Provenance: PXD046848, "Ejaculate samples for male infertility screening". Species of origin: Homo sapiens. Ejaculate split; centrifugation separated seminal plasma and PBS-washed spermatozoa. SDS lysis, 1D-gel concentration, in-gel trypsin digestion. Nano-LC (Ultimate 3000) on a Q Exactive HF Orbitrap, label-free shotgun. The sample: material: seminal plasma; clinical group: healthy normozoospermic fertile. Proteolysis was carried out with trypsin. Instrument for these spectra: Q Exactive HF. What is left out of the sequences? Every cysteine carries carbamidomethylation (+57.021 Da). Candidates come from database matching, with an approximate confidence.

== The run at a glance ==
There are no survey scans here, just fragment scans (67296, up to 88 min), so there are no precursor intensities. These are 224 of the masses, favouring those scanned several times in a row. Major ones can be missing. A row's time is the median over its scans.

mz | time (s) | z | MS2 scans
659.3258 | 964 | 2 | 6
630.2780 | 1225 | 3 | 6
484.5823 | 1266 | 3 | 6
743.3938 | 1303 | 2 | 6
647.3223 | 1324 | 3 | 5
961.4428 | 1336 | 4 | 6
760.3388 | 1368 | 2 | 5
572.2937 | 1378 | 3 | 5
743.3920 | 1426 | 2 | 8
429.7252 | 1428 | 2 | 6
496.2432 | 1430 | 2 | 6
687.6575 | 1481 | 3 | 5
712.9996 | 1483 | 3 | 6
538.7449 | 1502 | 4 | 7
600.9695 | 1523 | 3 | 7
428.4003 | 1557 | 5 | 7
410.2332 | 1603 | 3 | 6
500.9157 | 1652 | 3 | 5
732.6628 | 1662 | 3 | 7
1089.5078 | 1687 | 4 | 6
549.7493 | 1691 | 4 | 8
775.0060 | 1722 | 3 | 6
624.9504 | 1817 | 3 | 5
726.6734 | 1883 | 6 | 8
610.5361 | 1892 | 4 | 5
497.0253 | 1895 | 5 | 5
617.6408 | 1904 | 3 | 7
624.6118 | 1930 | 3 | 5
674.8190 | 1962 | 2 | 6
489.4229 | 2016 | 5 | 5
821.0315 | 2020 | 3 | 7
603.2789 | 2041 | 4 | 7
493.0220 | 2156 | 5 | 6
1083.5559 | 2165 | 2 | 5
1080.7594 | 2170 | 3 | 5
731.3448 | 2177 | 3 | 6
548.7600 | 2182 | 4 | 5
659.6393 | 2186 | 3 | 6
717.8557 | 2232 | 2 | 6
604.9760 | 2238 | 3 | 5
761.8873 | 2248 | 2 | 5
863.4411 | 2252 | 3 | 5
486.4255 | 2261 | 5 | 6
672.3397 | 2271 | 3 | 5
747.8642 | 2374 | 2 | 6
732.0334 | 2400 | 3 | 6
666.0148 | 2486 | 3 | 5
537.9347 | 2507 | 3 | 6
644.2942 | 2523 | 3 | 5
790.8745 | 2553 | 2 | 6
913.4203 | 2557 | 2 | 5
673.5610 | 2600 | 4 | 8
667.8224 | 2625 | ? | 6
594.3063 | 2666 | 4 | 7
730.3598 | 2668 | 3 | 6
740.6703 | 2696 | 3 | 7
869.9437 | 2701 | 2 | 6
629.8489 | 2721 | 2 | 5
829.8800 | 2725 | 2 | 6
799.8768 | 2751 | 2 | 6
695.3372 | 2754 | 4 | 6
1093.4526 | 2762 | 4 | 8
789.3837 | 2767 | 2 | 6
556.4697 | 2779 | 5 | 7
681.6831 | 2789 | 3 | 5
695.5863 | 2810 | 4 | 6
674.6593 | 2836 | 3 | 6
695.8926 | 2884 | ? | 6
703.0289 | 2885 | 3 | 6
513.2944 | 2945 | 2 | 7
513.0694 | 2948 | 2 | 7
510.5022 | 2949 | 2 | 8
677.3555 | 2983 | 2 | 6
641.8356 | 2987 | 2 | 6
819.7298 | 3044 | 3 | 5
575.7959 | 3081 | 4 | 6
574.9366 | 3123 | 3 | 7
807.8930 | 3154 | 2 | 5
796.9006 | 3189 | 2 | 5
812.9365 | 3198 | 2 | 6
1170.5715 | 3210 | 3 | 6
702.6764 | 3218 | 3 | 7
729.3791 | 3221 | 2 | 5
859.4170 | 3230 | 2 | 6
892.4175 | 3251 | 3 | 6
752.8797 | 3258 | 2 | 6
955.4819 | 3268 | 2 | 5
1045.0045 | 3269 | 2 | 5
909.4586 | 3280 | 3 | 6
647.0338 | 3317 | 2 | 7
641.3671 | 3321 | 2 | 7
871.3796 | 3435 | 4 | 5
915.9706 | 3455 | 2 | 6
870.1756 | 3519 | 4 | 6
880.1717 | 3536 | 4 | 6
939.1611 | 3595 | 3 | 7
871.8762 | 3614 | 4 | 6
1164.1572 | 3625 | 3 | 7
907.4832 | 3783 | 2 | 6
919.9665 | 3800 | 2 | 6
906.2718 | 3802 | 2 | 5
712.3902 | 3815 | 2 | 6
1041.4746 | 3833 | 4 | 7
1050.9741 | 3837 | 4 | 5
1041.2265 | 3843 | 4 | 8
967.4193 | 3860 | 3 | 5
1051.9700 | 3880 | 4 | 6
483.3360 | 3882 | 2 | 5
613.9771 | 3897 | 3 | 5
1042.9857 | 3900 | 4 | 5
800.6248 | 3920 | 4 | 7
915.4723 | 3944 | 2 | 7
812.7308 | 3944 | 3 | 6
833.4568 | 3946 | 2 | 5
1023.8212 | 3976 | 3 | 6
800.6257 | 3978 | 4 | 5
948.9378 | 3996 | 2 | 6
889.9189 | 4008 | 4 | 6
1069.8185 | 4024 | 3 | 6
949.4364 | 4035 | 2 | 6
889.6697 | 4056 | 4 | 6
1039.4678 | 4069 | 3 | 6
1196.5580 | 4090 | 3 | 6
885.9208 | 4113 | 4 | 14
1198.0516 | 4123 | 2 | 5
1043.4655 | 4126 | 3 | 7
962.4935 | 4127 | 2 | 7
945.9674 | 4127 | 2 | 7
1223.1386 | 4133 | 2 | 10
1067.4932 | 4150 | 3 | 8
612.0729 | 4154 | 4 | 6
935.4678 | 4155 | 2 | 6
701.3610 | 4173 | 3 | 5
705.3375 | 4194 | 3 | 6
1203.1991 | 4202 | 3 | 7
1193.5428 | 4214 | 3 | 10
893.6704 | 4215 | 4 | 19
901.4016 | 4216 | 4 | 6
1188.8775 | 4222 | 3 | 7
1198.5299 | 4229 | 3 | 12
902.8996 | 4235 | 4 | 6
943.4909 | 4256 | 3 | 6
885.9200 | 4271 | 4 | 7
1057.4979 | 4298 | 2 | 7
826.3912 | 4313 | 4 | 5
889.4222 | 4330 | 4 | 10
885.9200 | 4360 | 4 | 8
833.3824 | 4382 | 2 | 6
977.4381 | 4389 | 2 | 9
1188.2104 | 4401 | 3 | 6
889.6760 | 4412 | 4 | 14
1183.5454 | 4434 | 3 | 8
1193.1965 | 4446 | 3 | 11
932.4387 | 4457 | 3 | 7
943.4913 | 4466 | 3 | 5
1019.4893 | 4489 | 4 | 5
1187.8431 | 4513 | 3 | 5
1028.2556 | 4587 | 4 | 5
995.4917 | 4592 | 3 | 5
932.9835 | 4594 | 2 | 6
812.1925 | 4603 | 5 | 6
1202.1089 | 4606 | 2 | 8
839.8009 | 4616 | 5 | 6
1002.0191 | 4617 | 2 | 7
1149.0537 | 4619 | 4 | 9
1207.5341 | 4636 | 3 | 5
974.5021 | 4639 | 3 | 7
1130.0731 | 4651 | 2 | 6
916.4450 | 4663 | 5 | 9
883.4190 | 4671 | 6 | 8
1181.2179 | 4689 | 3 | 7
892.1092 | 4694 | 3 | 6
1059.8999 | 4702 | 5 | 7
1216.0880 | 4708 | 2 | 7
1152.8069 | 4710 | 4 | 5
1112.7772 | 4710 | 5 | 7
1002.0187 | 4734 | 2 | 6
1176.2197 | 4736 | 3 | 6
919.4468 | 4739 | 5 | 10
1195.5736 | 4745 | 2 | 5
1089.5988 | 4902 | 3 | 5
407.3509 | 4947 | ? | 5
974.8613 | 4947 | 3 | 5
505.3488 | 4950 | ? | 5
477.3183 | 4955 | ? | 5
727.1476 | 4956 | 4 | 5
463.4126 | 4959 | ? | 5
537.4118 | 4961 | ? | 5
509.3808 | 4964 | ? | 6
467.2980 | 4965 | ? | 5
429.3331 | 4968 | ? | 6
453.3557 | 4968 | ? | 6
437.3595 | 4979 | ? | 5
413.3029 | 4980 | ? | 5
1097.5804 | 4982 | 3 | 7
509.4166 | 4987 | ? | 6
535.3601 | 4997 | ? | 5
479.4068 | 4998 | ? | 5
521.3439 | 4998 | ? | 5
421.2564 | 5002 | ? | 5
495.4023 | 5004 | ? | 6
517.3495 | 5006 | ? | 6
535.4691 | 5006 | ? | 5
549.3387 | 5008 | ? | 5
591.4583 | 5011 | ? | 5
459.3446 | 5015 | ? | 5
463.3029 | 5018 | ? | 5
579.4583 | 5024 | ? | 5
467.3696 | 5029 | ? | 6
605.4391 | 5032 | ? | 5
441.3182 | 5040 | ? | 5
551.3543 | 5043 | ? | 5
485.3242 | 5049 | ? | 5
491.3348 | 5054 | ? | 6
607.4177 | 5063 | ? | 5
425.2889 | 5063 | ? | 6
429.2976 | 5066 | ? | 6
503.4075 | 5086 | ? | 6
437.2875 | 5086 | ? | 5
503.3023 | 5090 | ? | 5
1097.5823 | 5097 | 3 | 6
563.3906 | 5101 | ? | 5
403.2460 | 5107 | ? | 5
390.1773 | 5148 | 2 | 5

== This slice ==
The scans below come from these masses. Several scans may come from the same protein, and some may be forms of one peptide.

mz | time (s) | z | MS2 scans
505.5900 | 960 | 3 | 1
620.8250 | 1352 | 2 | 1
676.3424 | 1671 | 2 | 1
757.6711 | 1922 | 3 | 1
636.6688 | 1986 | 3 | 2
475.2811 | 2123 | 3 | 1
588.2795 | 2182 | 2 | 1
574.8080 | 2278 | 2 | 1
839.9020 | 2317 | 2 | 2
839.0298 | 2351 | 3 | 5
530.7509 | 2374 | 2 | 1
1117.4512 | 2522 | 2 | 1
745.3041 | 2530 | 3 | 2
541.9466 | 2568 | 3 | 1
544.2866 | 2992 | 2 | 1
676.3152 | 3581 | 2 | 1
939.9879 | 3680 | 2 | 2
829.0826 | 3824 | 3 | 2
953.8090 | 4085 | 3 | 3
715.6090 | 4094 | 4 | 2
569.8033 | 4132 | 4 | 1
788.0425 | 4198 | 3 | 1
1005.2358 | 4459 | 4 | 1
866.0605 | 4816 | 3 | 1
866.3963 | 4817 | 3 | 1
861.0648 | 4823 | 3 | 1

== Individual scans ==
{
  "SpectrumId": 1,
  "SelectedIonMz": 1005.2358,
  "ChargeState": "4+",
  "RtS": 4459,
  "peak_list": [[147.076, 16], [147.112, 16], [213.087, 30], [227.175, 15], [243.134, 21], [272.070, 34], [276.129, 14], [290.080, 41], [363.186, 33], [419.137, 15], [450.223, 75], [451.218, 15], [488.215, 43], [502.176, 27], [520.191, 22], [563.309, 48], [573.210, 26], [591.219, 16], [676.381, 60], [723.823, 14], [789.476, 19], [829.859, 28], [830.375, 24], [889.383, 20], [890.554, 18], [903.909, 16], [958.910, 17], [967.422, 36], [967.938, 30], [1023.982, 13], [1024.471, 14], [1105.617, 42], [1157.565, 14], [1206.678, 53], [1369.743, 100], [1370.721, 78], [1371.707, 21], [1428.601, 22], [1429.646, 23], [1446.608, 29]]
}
Plausible peptides:
1. ECFTAANLIHSSDPDFQILEDGSVYTTNTILLSSEK at M+2, 0.90
Protein: Desmocollin-2 (DSC2, Q02487)
Fragment assignments: y12+ (1369.74) | y4+ (450.22) | y6+ (676.38) | y11+ (1206.68) | y5+ (563.31) | int PDFQ (488.22) | y10+ (1105.62) | b2+ (290.08) | b17++ (967.42) | b2-H2O+ (272.07) | y3+ (363.19) | int DP (213.09) | b13+ (1446.61) | b15++ (829.86) | b13-H2O+ (1428.60) | b4-H2O+ (520.19) | int LE (243.13) | b8-H2O+ (889.38) | y7+ (789.48) | b17-NH3++ (958.91) | b5-H2O+ (591.22) | y1+ (147.11) | b3-H2O+ (419.14) | int LI (227.18) | int SVYT (451.22) | b13++ (723.82) | b18++ (1023.98)

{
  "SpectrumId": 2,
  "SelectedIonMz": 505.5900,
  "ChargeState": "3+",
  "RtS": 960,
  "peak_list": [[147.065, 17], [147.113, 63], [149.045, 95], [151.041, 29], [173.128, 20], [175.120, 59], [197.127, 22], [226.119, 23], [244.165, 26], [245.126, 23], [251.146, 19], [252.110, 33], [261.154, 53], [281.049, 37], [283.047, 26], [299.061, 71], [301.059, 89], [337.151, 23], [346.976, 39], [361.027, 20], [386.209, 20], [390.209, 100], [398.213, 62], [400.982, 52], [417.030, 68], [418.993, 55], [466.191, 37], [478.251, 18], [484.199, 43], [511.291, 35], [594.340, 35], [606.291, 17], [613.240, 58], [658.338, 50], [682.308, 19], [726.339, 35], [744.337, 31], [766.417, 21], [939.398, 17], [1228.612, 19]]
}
Plausible peptides:
1. EDKEEILM[Oxidation]LHNK, 0.99
Protein: Cysteine-rich secretory protein LCCL domain-containing 2 (CRISPLD2, Q9H0B8)
Fragment assignments: y1+ (147.11) | y3+ (398.21) | b5-H2O+ (613.24) | y2+ (261.15) | y5+ (658.34) | b4-H2O+ (484.20) | b6-H2O+ (726.34) | y4+ (511.29) | b6+ (744.34) | y6++ (386.21)

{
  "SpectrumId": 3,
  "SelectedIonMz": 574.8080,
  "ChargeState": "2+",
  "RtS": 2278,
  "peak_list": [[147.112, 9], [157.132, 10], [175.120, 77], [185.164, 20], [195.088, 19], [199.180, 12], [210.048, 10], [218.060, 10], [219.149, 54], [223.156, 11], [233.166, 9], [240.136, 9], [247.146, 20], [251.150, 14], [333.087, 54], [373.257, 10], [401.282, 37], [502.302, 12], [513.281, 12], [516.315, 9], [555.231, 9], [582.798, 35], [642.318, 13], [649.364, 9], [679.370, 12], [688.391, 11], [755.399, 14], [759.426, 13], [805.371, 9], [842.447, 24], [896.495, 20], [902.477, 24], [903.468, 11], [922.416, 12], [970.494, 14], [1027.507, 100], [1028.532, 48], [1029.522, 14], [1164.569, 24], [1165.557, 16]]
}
Plausible peptides:
1. FVFLEHQTK, 0.85
Protein: Desmocollin-2 (DSC2, Q02487)
Fragment assignments: a2+ (219.15) | y7+ (902.48) | b2+ (247.15) | y6+ (755.40) | y5+ (642.32) | y4+ (513.28) | y1+ (147.11)

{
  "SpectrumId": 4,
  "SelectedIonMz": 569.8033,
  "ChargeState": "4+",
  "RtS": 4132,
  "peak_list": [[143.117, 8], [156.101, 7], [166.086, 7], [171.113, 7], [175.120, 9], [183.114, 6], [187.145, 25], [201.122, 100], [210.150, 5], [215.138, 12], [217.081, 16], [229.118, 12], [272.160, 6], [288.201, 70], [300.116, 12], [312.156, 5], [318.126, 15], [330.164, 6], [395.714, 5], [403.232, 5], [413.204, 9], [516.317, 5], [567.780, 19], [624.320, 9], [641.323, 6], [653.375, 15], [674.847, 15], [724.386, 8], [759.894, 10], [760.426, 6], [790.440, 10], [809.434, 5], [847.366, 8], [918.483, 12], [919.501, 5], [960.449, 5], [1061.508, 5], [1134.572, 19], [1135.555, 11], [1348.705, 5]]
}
Plausible peptides:
1. DITDTLVAVTISEGAHHLDLR, 0.99
Protein: Lysosomal Pro-X carboxypeptidase (PRCP, P42785)
Fragment assignments: a2+ (201.12) | y2+ (288.20) | int IT-CO (187.15) | y10++ (567.78) | y10+ (1134.57) | int TD (217.08) | y5+ (653.38) | y12++ (674.85) | int TDT (318.13) | int IT (215.14) | y8+ (918.48) | b2+ (229.12) | int TDT-H2O (300.12) | y14++ (759.89) | y6+ (790.44) | y1+ (175.12) | y11++ (624.32) | int VA-CO (143.12) | y13++ (724.39) | int VA (171.11) | b3+ (330.16) | int AVT (272.16) | b6-H2O+ (641.32) | y3+ (403.23) | y4+ (516.32) | b3-H2O+ (312.16) | y6++ (395.71) | y15++ (809.43) | y12+ (1348.71)

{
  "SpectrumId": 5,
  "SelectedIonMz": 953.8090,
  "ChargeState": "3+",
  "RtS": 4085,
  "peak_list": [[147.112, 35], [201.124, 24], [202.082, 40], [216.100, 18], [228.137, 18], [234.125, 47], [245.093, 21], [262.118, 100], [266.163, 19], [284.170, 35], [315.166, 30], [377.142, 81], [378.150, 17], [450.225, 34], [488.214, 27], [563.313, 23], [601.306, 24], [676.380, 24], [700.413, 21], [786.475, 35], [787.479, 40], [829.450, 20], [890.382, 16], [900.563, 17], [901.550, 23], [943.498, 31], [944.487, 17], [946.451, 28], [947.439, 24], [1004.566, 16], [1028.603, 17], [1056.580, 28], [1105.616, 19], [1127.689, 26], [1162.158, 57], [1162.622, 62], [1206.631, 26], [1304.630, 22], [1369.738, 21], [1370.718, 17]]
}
Plausible peptides:
1. ISQACELHVAGFDFEVLNEGFLVHK, 0.90
Protein: Beta-1,4-glucuronyltransferase 1 (B4GAT1, O43505)
Fragment assignments: y1+ (147.11) | y2+ (284.17) | y8+ (943.50) | y9+ (1056.58) | b2+ (201.12) | y6+ (700.41) | y7+ (829.45) | y2-H2O+ (266.16)

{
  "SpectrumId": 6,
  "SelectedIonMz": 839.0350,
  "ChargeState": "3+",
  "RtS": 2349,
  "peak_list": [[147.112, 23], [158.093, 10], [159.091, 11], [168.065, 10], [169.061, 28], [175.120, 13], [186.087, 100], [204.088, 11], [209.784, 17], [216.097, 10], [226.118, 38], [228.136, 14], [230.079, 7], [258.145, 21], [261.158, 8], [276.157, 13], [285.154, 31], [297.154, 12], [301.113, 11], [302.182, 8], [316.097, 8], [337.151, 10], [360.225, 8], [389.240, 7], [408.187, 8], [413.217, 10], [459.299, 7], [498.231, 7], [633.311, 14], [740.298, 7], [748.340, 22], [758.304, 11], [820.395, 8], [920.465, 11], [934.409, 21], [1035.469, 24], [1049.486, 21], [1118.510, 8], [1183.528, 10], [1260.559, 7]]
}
Plausible peptides:
1. GQVQPQASNMEYM[Oxidation]TWDDELEK, 0.45
2. GQVQPQASNM[Oxidation]EYMTWDDELEK, 0.40
Localization is not certain.
Protein: Cysteine-rich secretory protein LCCL domain-containing 2 (CRISPLD2, Q9H0B8)
Fragment assignments for the leading candidate: b2+ (186.09) | int QP (226.12) | b3+ (285.15) | b2-NH3+ (169.06) | y8+ (1035.47) | y1+ (147.11) | y6+ (748.34) | y2-H2O+ (258.15) | y7+ (934.41) | y5+ (633.31) | int QV (228.14) | y2+ (276.16) | int PQA (297.15) | immonium W (159.09) | a2+ (158.09) | b4+ (413.22) | y9-CH4SO+ (1118.51) | y3+ (389.24) | int PQASN (498.23)

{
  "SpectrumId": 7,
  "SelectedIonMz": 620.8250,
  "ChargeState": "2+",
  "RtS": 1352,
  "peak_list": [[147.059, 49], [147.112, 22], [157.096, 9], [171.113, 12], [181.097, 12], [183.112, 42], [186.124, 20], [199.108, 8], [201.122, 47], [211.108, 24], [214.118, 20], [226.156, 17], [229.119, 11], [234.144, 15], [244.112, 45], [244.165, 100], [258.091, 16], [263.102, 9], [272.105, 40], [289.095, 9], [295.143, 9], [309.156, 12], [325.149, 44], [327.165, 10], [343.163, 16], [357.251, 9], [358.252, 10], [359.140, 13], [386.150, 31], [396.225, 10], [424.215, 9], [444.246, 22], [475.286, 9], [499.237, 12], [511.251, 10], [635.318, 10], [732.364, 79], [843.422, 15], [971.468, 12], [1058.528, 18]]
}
Plausible peptides:
1. EPITLQDPEAK, 0.60
Protein: NADH-cytochrome b5 reductase 2 (CYB5R2, Q6BCY4), if the peptide is right
Fragment assignments: y2-NH3+ (201.12) | y1+ (147.11) | y4+ (444.25) | a2+ (199.11)

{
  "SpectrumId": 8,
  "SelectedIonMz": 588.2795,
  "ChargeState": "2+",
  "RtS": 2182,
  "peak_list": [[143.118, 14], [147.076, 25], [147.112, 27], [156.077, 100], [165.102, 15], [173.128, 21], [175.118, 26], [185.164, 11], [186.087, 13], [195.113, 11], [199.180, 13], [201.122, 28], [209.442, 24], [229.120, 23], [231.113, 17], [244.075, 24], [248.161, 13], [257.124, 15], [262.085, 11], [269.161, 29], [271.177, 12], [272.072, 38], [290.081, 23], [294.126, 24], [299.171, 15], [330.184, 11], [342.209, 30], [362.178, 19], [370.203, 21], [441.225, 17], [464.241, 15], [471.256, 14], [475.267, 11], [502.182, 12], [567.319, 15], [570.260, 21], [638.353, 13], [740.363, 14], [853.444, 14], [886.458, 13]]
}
Plausible peptides:
1. ECFTAANLIH, 0.99
Protein: Desmocollin-2 (DSC2, Q02487)
Fragment assignments: y1+ (156.08) | b2-H2O+ (272.07) | y2+ (269.16) | b2+ (290.08) | y7++ (370.20) | y5+ (567.32) | int AAN (257.12) | int ANL (299.17) | y6+ (638.35) | a2+ (262.09)

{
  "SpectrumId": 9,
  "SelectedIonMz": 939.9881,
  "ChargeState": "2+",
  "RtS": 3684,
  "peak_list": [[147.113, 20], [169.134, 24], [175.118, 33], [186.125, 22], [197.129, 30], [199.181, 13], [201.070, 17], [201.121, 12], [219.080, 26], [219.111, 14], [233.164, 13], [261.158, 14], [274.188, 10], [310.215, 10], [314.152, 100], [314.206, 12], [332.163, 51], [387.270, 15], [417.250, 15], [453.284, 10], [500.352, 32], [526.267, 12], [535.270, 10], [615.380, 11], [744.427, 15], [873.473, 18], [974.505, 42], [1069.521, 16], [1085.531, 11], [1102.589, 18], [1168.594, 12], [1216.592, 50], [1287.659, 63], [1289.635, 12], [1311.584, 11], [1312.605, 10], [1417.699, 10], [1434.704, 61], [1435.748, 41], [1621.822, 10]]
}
Plausible peptides:
1. MSLIFANQTEEDILVR, 0.99
Protein: NADH-cytochrome b5 reductase 2 (CYB5R2, Q6BCY4)
Fragment assignments: b3-H2O+ (314.15) | y11+ (1287.66) | y12+ (1434.70) | b3+ (332.16) | y8+ (974.51) | y1+ (175.12) | y4+ (500.35) | b2+ (219.08) | y7+ (873.47) | y9+ (1102.59) | b2-H2O+ (201.07) | y6+ (744.43) | y3+ (387.27) | int IF (261.16) | int FA (219.11) | int IF-CO (233.16) | int SL (201.12) | int SLI (314.21) | y9-NH3+ (1085.53) | y5+ (615.38) | y12-NH3+ (1417.70) | y2+ (274.19)

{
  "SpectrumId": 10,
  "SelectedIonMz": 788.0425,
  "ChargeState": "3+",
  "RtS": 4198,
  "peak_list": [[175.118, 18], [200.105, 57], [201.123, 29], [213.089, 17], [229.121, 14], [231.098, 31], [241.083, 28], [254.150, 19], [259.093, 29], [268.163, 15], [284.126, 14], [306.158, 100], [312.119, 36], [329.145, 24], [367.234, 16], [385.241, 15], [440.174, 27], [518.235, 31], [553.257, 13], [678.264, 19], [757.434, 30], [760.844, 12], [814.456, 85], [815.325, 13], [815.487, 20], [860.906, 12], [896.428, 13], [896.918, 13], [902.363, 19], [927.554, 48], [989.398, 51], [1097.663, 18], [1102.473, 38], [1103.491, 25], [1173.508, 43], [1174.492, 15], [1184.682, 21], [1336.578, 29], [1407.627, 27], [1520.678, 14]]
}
Plausible peptides:
1. EEAQLATVLAYALSSHCPDMR, 0.99
Protein: Beta-1,4-glucuronyltransferase 1 (B4GAT1, O43505)
Fragment assignments: y2+ (306.16) | y8+ (989.40) | y10+ (1173.51) | y9+ (1102.47) | b3-H2O+ (312.12) | y4+ (518.24) | a2+ (231.10) | int TV (201.12) | y11+ (1336.58) | b2+ (259.09) | b2-H2O+ (241.08) | b4-H2O+ (440.17) | y12+ (1407.63) | int EAQ (329.15) | y7+ (902.36) | y5+ (678.26) | y1+ (175.12) | int LATV (385.24) | y13+ (1520.68) | b5-H2O+ (553.26) | y6+ (815.33) | y16++ (896.43) | y15++ (860.91) | y13++ (760.84)

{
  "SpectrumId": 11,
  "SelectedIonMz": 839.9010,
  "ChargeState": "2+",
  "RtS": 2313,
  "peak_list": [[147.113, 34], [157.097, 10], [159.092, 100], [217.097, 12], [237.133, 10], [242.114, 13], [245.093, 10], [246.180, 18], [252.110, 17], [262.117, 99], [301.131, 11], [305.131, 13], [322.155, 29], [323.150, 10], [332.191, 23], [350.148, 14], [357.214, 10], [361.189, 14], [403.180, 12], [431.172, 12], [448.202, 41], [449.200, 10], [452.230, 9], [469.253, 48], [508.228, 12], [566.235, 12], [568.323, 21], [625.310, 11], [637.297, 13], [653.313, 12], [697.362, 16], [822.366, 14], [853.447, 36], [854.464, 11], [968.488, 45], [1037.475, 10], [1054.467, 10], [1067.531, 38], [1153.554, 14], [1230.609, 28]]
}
Plausible peptides:
1. FNWYVDGVEVHNAK at M+1, 0.90
Protein: Immunoglobulin gamma-1 heavy chain (P0DOX5) (or a close relative)
Fragment assignments: immonium W (159.09) | b2+ (262.12) | y4+ (469.25) | y9+ (968.49) | b3+ (448.20) | y10+ (1067.53) | y8+ (853.45) | y1+ (147.11) | int WY-CO (322.16) | y11+ (1230.61) | y3+ (332.19) | y5+ (568.32) | int HN (252.11) | y6+ (697.36) | int WY (350.15) | b3-NH3+ (431.17) | int NW (301.13) | b2-NH3+ (245.09) | int VH (237.13) | int GV (157.10) | y4-NH3+ (452.23)

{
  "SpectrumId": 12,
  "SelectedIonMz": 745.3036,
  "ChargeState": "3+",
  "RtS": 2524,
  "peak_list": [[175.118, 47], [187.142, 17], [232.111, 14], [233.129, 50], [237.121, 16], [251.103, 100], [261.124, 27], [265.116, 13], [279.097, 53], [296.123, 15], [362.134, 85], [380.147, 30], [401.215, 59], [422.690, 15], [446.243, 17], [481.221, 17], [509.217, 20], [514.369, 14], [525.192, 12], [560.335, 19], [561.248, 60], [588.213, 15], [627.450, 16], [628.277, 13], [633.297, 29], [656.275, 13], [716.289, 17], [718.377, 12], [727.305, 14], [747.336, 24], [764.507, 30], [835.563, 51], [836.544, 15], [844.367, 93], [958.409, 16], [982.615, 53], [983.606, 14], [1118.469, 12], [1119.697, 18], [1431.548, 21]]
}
Plausible peptides:
1. DYTYPYPSECNPWCPER, 0.99
Protein: Cysteine-rich secretory protein LCCL domain-containing 2 (CRISPLD2, Q9H0B8)
Fragment assignments: a2+ (251.10) | y6+ (844.37) | b3-H2O+ (362.13) | y4+ (561.25) | y3+ (401.22) | b2+ (279.10) | int YP-CO (233.13) | y1+ (175.12) | b3+ (380.15) | int YP (261.12) | y5+ (747.34) | y11++ (716.29) | y7+ (958.41) | int YT-CO (237.12) | y6++ (422.69) | int YT (265.12) | y8+ (1118.47) | b4-H2O+ (525.19)

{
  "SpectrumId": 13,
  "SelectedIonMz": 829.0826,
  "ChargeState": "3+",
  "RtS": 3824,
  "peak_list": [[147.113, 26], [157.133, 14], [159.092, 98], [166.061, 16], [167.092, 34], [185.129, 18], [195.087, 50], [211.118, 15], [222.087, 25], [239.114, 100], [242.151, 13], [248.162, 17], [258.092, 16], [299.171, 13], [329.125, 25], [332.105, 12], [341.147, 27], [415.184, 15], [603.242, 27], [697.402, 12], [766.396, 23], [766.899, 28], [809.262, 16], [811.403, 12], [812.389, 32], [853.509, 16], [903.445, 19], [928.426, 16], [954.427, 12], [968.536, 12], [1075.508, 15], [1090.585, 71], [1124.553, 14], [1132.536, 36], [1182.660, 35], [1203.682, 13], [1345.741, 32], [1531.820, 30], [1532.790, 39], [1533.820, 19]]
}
Plausible peptides: unknown

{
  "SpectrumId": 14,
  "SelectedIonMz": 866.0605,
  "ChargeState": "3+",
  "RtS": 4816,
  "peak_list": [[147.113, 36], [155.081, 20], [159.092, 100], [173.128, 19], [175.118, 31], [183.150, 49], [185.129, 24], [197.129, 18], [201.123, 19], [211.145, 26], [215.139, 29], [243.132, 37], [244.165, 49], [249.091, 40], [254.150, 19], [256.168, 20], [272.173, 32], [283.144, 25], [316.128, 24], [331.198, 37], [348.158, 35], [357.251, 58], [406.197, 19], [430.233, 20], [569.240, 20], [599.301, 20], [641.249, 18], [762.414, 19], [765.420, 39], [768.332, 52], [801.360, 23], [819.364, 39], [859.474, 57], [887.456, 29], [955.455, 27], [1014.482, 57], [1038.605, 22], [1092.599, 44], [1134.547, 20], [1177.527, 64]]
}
Plausible peptides:
1. M[Oxidation]TVWGEVWENAVYFVCNYSPK at M+1, 0.80
2. M[Oxidation]TVWGEVWEN[Deamidated]AVYFVCNYSPK, 0.10
A deamidated peptide is hard to tell from a heavier isotope of the unmodified one.
Protein: Cysteine-rich secretory protein LCCL domain-containing 2 (CRISPLD2, Q9H0B8)
Fragment assignments for the leading candidate: immonium W (159.09) | y9+ (1177.53) | y8+ (1014.48) | y6+ (768.33) | y2+ (244.17) | b2+ (249.09) | b7+ (819.36) | y3+ (331.20) | y1+ (147.11) | b3+ (348.16) | b7-H2O+ (801.36)

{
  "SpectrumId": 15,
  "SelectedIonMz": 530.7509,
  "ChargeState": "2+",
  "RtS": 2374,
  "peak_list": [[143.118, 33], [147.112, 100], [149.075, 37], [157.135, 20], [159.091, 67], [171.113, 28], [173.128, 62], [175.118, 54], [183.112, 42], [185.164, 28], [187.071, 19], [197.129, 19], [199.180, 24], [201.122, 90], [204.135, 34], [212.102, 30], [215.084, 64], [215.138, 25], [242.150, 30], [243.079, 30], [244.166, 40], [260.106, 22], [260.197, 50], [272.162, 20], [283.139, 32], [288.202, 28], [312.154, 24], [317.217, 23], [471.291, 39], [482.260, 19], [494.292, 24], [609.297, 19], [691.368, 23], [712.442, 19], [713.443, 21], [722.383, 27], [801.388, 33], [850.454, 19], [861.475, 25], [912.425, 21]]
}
Plausible peptides:
1. MQCFSFIK, 0.98
Protein: Tetraspanin-1 (TSPAN1, O60635)
Fragment assignments: y1+ (147.11) | y2+ (260.20) | y6+ (801.39) | b2-NH3+ (243.08) | y4+ (494.29) | b2+ (260.11) | y7-NH3+ (912.43)

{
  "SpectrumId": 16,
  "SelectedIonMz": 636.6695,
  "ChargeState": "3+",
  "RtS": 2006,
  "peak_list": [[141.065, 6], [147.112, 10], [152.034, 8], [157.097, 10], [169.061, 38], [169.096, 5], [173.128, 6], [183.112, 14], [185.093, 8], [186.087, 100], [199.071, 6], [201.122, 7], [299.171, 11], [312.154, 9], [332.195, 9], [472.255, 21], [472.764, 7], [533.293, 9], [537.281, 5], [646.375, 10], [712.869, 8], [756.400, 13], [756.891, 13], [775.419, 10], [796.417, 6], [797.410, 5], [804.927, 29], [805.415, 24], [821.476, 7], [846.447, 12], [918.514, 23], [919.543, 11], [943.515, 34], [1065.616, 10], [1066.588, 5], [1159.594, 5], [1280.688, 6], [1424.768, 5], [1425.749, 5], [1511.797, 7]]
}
Plausible peptides:
1. NALDPMSVLLARSLEVR + an aluminium ion in place of three protons (+23.958 Da) (site open), 0.30
Protein: Lysosomal Pro-X carboxypeptidase (PRCP, P42785), if the peptide is right
Fragment assignments: b2+ (186.09) | b2-NH3+ (169.06) | y14++ (805.42) | b3+ (299.17) | y14-H2O++ (796.42) | y14+++ (537.28)

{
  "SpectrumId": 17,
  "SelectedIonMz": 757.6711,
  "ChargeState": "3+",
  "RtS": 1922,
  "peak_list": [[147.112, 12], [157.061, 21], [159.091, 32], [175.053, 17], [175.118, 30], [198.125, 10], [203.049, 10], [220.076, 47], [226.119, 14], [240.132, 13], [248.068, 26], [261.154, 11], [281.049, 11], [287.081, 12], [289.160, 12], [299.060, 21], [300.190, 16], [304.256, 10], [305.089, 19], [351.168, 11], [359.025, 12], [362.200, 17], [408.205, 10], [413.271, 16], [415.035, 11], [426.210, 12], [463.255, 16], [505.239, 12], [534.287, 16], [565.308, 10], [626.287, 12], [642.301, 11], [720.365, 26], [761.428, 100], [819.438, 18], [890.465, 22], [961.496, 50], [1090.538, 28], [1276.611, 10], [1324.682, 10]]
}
Plausible peptides:
1. CSGPM[Oxidation]CTHYTQIVWATTNK, 0.99
Protein: Cysteine-rich secretory protein LCCL domain-containing 2 (CRISPLD2, Q9H0B8)
Fragment assignments: a2+ (220.08) | immonium W (159.09) | y6+ (720.37) | b2+ (248.07) | b3+ (305.09) | y7+ (819.44) | y3+ (362.20) | y5+ (534.29) | y4+ (463.26) | b3-H2O+ (287.08) | y1+ (147.11) | y2+ (261.15) | y11+ (1324.68)

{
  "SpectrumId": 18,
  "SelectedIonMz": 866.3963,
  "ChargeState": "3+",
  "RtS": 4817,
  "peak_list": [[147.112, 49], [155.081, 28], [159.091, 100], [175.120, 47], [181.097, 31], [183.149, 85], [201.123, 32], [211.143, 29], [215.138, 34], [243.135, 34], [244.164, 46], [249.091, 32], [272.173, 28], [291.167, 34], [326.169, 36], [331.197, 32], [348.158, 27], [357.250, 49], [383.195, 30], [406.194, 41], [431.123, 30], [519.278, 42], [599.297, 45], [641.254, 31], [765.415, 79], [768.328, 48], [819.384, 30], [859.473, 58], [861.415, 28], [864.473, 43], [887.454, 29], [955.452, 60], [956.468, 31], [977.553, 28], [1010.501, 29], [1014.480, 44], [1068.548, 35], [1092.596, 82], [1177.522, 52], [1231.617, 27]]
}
Plausible peptides:
1. M[Oxidation]TVWGEVWENAVYFVCNYSPK at M+2, 0.85
Protein: Cysteine-rich secretory protein LCCL domain-containing 2 (CRISPLD2, Q9H0B8)
Fragment assignments: immonium W (159.09) | y9+ (1177.52) | y1+ (147.11) | y6+ (768.33) | y2+ (244.16) | y8+ (1014.48) | b2+ (249.09) | y3+ (331.20) | b7+ (819.38) | b3+ (348.16)

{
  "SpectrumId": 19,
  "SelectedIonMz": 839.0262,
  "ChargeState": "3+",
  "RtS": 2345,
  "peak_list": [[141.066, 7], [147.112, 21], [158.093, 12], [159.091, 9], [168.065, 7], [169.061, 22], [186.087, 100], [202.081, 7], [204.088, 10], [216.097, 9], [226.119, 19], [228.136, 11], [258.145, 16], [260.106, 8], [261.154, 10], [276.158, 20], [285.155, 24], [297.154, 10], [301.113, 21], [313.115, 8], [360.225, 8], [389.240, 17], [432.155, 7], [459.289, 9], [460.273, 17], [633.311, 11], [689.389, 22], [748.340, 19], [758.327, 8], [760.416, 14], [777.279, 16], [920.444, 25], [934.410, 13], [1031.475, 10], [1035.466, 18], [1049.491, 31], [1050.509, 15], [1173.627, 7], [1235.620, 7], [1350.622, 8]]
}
Plausible peptides:
1. GQVQPQASNMEYM[Oxidation]TWDDELEK, 0.45
2. GQVQPQASNM[Oxidation]EYMTWDDELEK, 0.45
Localization is not certain.
Protein: Cysteine-rich secretory protein LCCL domain-containing 2 (CRISPLD2, Q9H0B8)
Fragment assignments for the leading candidate: b2+ (186.09) | b3+ (285.16) | b2-NH3+ (169.06) | y1+ (147.11) | y2+ (276.16) | int QP (226.12) | y6+ (748.34) | y8+ (1035.47) | y3+ (389.24) | y2-H2O+ (258.15) | y7+ (934.41) | a2+ (158.09) | y5+ (633.31) | int QV (228.14) | int PQA (297.15) | immonium W (159.09) | int SN (202.08)

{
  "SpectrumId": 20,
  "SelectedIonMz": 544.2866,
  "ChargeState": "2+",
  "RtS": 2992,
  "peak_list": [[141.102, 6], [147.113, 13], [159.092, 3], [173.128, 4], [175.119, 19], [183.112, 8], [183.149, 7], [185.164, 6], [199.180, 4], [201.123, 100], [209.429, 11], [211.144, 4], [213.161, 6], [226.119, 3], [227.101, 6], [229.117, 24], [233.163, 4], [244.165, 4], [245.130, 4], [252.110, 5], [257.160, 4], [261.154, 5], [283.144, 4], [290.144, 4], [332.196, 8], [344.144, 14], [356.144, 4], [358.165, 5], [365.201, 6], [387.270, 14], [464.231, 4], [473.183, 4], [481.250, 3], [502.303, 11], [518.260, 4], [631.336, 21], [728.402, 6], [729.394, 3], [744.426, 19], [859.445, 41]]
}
Plausible peptides:
1. DLDLEDIVR, 0.99
Protein: Atrial natriuretic peptide receptor 3 (NPR3, P17342)
Fragment assignments: a2+ (201.12) | y7+ (859.45) | b2+ (229.12) | y5+ (631.34) | y1+ (175.12) | y6+ (744.43) | y3+ (387.27) | b3+ (344.14) | y4+ (502.30) | int IV-CO (185.16) | int IV (213.16) | int DLED (473.18) | y2-NH3+ (257.16)

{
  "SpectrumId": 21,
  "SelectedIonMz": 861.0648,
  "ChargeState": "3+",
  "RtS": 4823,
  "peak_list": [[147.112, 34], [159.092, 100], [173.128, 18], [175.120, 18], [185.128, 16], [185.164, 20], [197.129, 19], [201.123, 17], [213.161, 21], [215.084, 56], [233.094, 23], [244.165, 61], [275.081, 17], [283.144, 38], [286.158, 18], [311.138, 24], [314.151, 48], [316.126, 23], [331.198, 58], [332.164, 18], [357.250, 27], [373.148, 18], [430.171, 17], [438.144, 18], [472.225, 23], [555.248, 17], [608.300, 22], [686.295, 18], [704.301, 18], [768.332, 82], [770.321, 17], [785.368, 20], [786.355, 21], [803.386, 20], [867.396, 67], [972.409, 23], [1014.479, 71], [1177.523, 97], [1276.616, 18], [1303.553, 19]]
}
Plausible peptides:
1. MTVWGEVWENAVYFVCNYSPK at M+2, 0.98
Protein: Cysteine-rich secretory protein LCCL domain-containing 2 (CRISPLD2, Q9H0B8)
Fragment assignments: immonium W (159.09) | y9+ (1177.52) | y6+ (768.33) | y8+ (1014.48) | y7+ (867.40) | y2+ (244.17) | y3+ (331.20) | b2-H2O+ (215.08) | b3-H2O+ (314.15) | int YF-CO (283.14) | y1+ (147.11) | int YF (311.14) | int WE (316.13) | b2+ (233.09) | y5+ (608.30) | b7+ (803.39) | b7-H2O+ (785.37) | b11+ (1303.55) | b3+ (332.16) | int WGE (373.15) | int CNY (438.14) | int TV-CO (173.13) | b6+ (704.30) | b6-H2O+ (686.30) | y10+ (1276.62) | int WEN (430.17) | int TV (201.12) | int CN (275.08)

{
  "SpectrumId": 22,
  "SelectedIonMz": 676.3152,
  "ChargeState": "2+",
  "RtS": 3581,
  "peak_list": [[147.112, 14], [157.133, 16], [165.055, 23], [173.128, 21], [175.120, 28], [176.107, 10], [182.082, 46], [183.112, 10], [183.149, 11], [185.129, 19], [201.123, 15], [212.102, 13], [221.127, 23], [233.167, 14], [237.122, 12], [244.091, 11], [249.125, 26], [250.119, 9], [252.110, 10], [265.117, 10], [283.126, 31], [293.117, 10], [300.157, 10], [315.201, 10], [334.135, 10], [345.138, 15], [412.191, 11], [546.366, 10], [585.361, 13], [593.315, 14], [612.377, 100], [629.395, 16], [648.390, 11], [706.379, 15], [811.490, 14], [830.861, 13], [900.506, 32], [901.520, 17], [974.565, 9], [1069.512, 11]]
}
Plausible peptides:
1. LGYTQDMIFTY, 0.60
Protein: NADH-cytochrome b5 reductase 2 (CYB5R2, Q6BCY4), if the peptide is right
Fragment assignments: y1+ (182.08) | y2+ (283.13) | y3-H2O+ (412.19) | b9+ (1069.51) | y2-H2O+ (265.12)

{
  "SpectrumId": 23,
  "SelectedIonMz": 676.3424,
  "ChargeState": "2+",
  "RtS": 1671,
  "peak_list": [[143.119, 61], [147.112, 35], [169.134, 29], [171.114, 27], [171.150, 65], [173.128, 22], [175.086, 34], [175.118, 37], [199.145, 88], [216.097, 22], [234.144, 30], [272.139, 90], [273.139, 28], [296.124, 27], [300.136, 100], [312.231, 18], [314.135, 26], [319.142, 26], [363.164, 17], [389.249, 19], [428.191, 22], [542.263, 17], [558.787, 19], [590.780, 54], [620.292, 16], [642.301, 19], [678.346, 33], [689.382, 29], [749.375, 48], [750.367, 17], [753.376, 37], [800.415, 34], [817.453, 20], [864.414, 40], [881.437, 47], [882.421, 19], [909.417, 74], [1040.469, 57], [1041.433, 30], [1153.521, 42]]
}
Plausible peptides:
1. VVIMCASSDTIR, 0.99
Protein: Atrial natriuretic peptide receptor 3 (NPR3, P17342)
Fragment assignments: b2+ (199.15) | y8+ (909.42) | a2+ (171.15) | y9+ (1040.47) | y7+ (749.38) | y10+ (1153.52) | y1+ (175.12) | y6+ (678.35) | y3+ (389.25) | b3+ (312.23)

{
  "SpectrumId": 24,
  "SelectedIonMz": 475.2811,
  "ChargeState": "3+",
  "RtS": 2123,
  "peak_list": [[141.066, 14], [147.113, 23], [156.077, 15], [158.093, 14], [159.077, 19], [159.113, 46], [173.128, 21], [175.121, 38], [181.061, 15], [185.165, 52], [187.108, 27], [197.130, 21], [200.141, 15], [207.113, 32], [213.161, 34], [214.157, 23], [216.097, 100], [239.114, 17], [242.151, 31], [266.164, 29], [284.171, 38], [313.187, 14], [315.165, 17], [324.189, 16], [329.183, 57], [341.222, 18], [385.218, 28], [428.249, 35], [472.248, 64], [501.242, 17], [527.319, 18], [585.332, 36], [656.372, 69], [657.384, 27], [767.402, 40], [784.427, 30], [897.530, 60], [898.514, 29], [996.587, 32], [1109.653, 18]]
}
Plausible peptides:
1. VSQLVLQAISTHK, 0.99
Protein: Testis-specific H1 histone (H1-7, Q75WM6)
Fragment assignments: int SQ (216.10) | y6+ (656.37) | y4+ (472.25) | y8+ (897.53) | int SQL (329.18) | int LV-CO (185.17) | a2+ (159.11) | y7-NH3+ (767.40) | y2+ (284.17) | y5+ (585.33) | b4+ (428.25) | int LV (213.16) | y9+ (996.59) | int QL (242.15) | y7+ (784.43) | y3+ (385.22) | b2+ (187.11) | y1+ (147.11) | int QL-CO (214.16) | y10+ (1109.65) | b5+ (527.32) | int TH (239.11) | b3+ (315.17) | int LQA (313.19)

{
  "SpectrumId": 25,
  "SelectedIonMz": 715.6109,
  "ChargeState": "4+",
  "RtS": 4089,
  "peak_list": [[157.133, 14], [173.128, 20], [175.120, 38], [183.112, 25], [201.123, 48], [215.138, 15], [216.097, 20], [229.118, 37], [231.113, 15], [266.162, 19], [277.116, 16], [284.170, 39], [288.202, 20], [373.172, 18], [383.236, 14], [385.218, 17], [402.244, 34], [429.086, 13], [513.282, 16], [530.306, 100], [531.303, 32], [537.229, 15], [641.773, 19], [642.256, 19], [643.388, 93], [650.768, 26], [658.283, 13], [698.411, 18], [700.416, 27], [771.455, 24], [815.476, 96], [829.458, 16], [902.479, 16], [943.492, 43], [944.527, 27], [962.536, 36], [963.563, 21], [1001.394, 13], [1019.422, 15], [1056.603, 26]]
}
The same neutral mass as scan 5, in a different charge state and at about the same time. The peaks in common include that scan's b2+, y2+, y6+, y7+, y8+ and y9+.
Plausible peptides:
1. ISQACELHVAGFDFEVLNEGFLVHK, 0.90
Protein: Beta-1,4-glucuronyltransferase 1 (B4GAT1, O43505)
Fragment assignments: y5+ (643.39) | b2+ (201.12) | y8+ (943.49) | y2+ (284.17) | y6+ (700.42) | y9+ (1056.60) | b2-H2O+ (183.11) | a2+ (173.13) | y2-H2O+ (266.16) | y7+ (829.46) | y5+++ (215.14) | y3+ (383.24)

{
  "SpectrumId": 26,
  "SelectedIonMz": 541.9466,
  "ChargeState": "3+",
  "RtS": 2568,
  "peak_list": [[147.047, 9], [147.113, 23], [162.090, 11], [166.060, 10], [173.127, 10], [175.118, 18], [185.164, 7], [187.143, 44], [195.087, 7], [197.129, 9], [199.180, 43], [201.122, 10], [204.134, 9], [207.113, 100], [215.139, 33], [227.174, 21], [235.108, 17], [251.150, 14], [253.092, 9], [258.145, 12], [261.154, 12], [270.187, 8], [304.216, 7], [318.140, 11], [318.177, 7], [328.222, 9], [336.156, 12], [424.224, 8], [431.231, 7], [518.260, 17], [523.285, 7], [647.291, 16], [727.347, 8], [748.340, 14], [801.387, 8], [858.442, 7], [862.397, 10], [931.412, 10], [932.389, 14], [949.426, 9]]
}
Plausible peptides:
1. SFTILLSNTENQEK, 0.99
Protein: Desmocollin-2 (DSC2, Q02487)
Fragment assignments: a2+ (207.11) | int TI-CO (187.14) | int IL-CO (199.18) | int TI (215.14) | y1+ (147.11) | int IL (227.17) | y4+ (518.26) | b2+ (235.11) | y5+ (647.29) | y8-NH3+ (932.39) | y6+ (748.34) | b3+ (336.16) | y2-H2O+ (258.15) | b3-H2O+ (318.14) | int LS-CO (173.13) | int LS (201.12) | y8-H2O+ (931.41) | y7+ (862.40) | int TIL (328.22) | y8+ (949.43) | int TI-H2O (197.13) | b4-H2O+ (431.23)

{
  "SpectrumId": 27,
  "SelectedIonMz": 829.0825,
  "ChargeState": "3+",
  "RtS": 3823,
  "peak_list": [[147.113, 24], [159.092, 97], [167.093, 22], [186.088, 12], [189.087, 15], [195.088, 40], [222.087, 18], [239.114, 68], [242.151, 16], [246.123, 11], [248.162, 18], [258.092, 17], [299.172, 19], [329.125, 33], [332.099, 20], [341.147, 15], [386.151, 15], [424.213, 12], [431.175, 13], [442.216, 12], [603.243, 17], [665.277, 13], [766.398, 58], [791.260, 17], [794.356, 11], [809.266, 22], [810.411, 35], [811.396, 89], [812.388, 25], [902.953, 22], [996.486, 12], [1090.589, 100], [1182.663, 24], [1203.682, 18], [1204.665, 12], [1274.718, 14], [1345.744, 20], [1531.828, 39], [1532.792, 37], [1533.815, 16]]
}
Plausible peptides:
1. THPDQFNLWYTLDRPPIGWK at M+1, 0.35
2. THPDQFN[Deamidated]LWYTLDRPPIGWK, 0.30
3. THPDQ[Deamidated]FNLWYTLDRPPIGWK, 0.20
Protein: NADH-cytochrome b5 reductase 2 (CYB5R2, Q6BCY4)
Fragment assignments for the leading candidate: immonium W (159.09) | b2+ (239.11) | y12++ (766.40) | y12+ (1531.83) | y1+ (147.11) | y10+ (1182.66) | y11+ (1345.74) | int PDQ (341.15)

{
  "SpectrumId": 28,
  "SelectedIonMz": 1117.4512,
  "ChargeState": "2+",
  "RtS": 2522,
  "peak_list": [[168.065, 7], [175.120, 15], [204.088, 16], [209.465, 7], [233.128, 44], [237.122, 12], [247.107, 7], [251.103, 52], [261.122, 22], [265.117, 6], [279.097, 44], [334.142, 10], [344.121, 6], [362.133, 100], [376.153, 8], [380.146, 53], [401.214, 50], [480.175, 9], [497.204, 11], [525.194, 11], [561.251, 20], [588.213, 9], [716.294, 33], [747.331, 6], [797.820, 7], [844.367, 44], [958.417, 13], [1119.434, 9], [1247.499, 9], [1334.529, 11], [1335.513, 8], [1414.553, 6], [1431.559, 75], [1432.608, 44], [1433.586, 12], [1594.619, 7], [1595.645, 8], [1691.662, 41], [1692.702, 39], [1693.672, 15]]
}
The same neutral mass as scan 12, in a different charge state and at about the same time. Shared peaks include that scan's b3+, y1+, y3+, y4+, y5+, y6+, y7+ and y11++.
Plausible peptides:
1. DYTYPYPSECNPWCPER, 0.99
Protein: Cysteine-rich secretory protein LCCL domain-containing 2 (CRISPLD2, Q9H0B8)
Fragment assignments: b3-H2O+ (362.13) | y11+ (1431.56) | b3+ (380.15) | a2+ (251.10) | y3+ (401.21) | b2+ (279.10) | y6+ (844.37) | int YP-CO (233.13) | y13+ (1691.66) | y11++ (716.29) | int YP (261.12) | y4+ (561.25) | y1+ (175.12) | y7+ (958.42) | int YT-CO (237.12) | y10+ (1334.53) | b4-H2O+ (525.19) | y9+ (1247.50) | y12++ (797.82) | y12+ (1594.62) | int YT-H2O (247.11) | y11-NH3+ (1414.55) | y5+ (747.33) | int YT (265.12)

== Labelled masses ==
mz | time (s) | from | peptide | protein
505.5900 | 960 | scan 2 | EDKEEILM[Oxidation]LHNK | CRISPLD2
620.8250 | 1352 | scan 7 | EPITLQDPEAK (uncertain) | CYB5R2, if the peptide is right
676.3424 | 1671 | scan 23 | VVIMCASSDTIR | NPR3
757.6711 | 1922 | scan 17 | CSGPM[Oxidation]CTHYTQIVWATTNK | CRISPLD2
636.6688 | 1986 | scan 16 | NALDPMSVLLARSLEVR and an aluminium ion in place of three protons (+23.958 Da), position not fixed by the fragments (only a guess) | PRCP, if the peptide is right
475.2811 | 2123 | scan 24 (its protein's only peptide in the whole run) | VSQLVLQAISTHK | H1-7 (rests on one peptide)
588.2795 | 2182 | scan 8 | ECFTAANLIH | DSC2
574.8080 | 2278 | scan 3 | FVFLEHQTK | DSC2
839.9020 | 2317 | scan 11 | FNWYVDGVEVHNAK at M+1 | Immunoglobulin gamma-1 heavy chain (P0DOX5) (or a close relative)
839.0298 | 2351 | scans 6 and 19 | GQVQPQASNMEYM[Oxidation]TWDDELEK (site uncertain) | CRISPLD2
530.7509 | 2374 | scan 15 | MQCFSFIK | TSPAN1
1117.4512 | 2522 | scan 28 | DYTYPYPSECNPWCPER | CRISPLD2
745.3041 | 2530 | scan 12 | DYTYPYPSECNPWCPER | CRISPLD2
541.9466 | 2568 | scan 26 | SFTILLSNTENQEK | DSC2
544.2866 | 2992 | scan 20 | DLDLEDIVR | NPR3
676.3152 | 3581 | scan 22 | LGYTQDMIFTY (uncertain) | CYB5R2, if the peptide is right
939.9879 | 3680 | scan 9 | MSLIFANQTEEDILVR | CYB5R2
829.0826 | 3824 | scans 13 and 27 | THPDQFNLWYTLDRPPIGWK at M+1 (modification uncertain) | CYB5R2
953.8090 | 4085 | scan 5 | ISQACELHVAGFDFEVLNEGFLVHK | B4GAT1
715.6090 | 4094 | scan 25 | ISQACELHVAGFDFEVLNEGFLVHK | B4GAT1
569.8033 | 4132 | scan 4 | DITDTLVAVTISEGAHHLDLR | PRCP
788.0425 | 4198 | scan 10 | EEAQLATVLAYALSSHCPDMR | B4GAT1
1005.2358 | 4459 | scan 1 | ECFTAANLIHSSDPDFQILEDGSVYTTNTILLSSEK at M+2 | DSC2
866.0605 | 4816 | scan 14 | M[Oxidation]TVWGEVWENAVYFVCNYSPK at M+1 (uncertain) | CRISPLD2
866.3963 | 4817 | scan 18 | M[Oxidation]TVWGEVWENAVYFVCNYSPK at M+2 | CRISPLD2
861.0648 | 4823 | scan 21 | MTVWGEVWENAVYFVCNYSPK at M+2 | CRISPLD2

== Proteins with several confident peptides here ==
- Scans 1, 3, 8 and 26: 4 peptides of Desmocollin-2 (DSC2, Q02487). These scans cover residues 56-91, 93-106 and 110-118 of its 901 residues.
- Scans 2, 6, 12, 14, 17, 18, 19, 21 and 28: 5 peptides of Cysteine-rich secretory protein LCCL domain-containing 2 (CRISPLD2, Q9H0B8). These scans cover residues 54-65, 68-88, 137-172 and 183-203 of its 497 residues.
- Scans 5, 10 and 25: 2 peptides of Beta-1,4-glucuronyltransferase 1 (B4GAT1, O43505). These scans cover residues 130-150 and 350-374 of its 415 residues.
- Scans 9 and 27: 2 peptides of NADH-cytochrome b5 reductase 2 (CYB5R2, Q6BCY4). These scans cover residues 179-194 and 203-222 of its 276 residues. Scans 7 and 22 may belong here too.
- Scans 20 and 23: 2 peptides of Atrial natriuretic peptide receptor 3 (NPR3, P17342). These scans cover residues 241-249 and 257-268 of its 541 residues.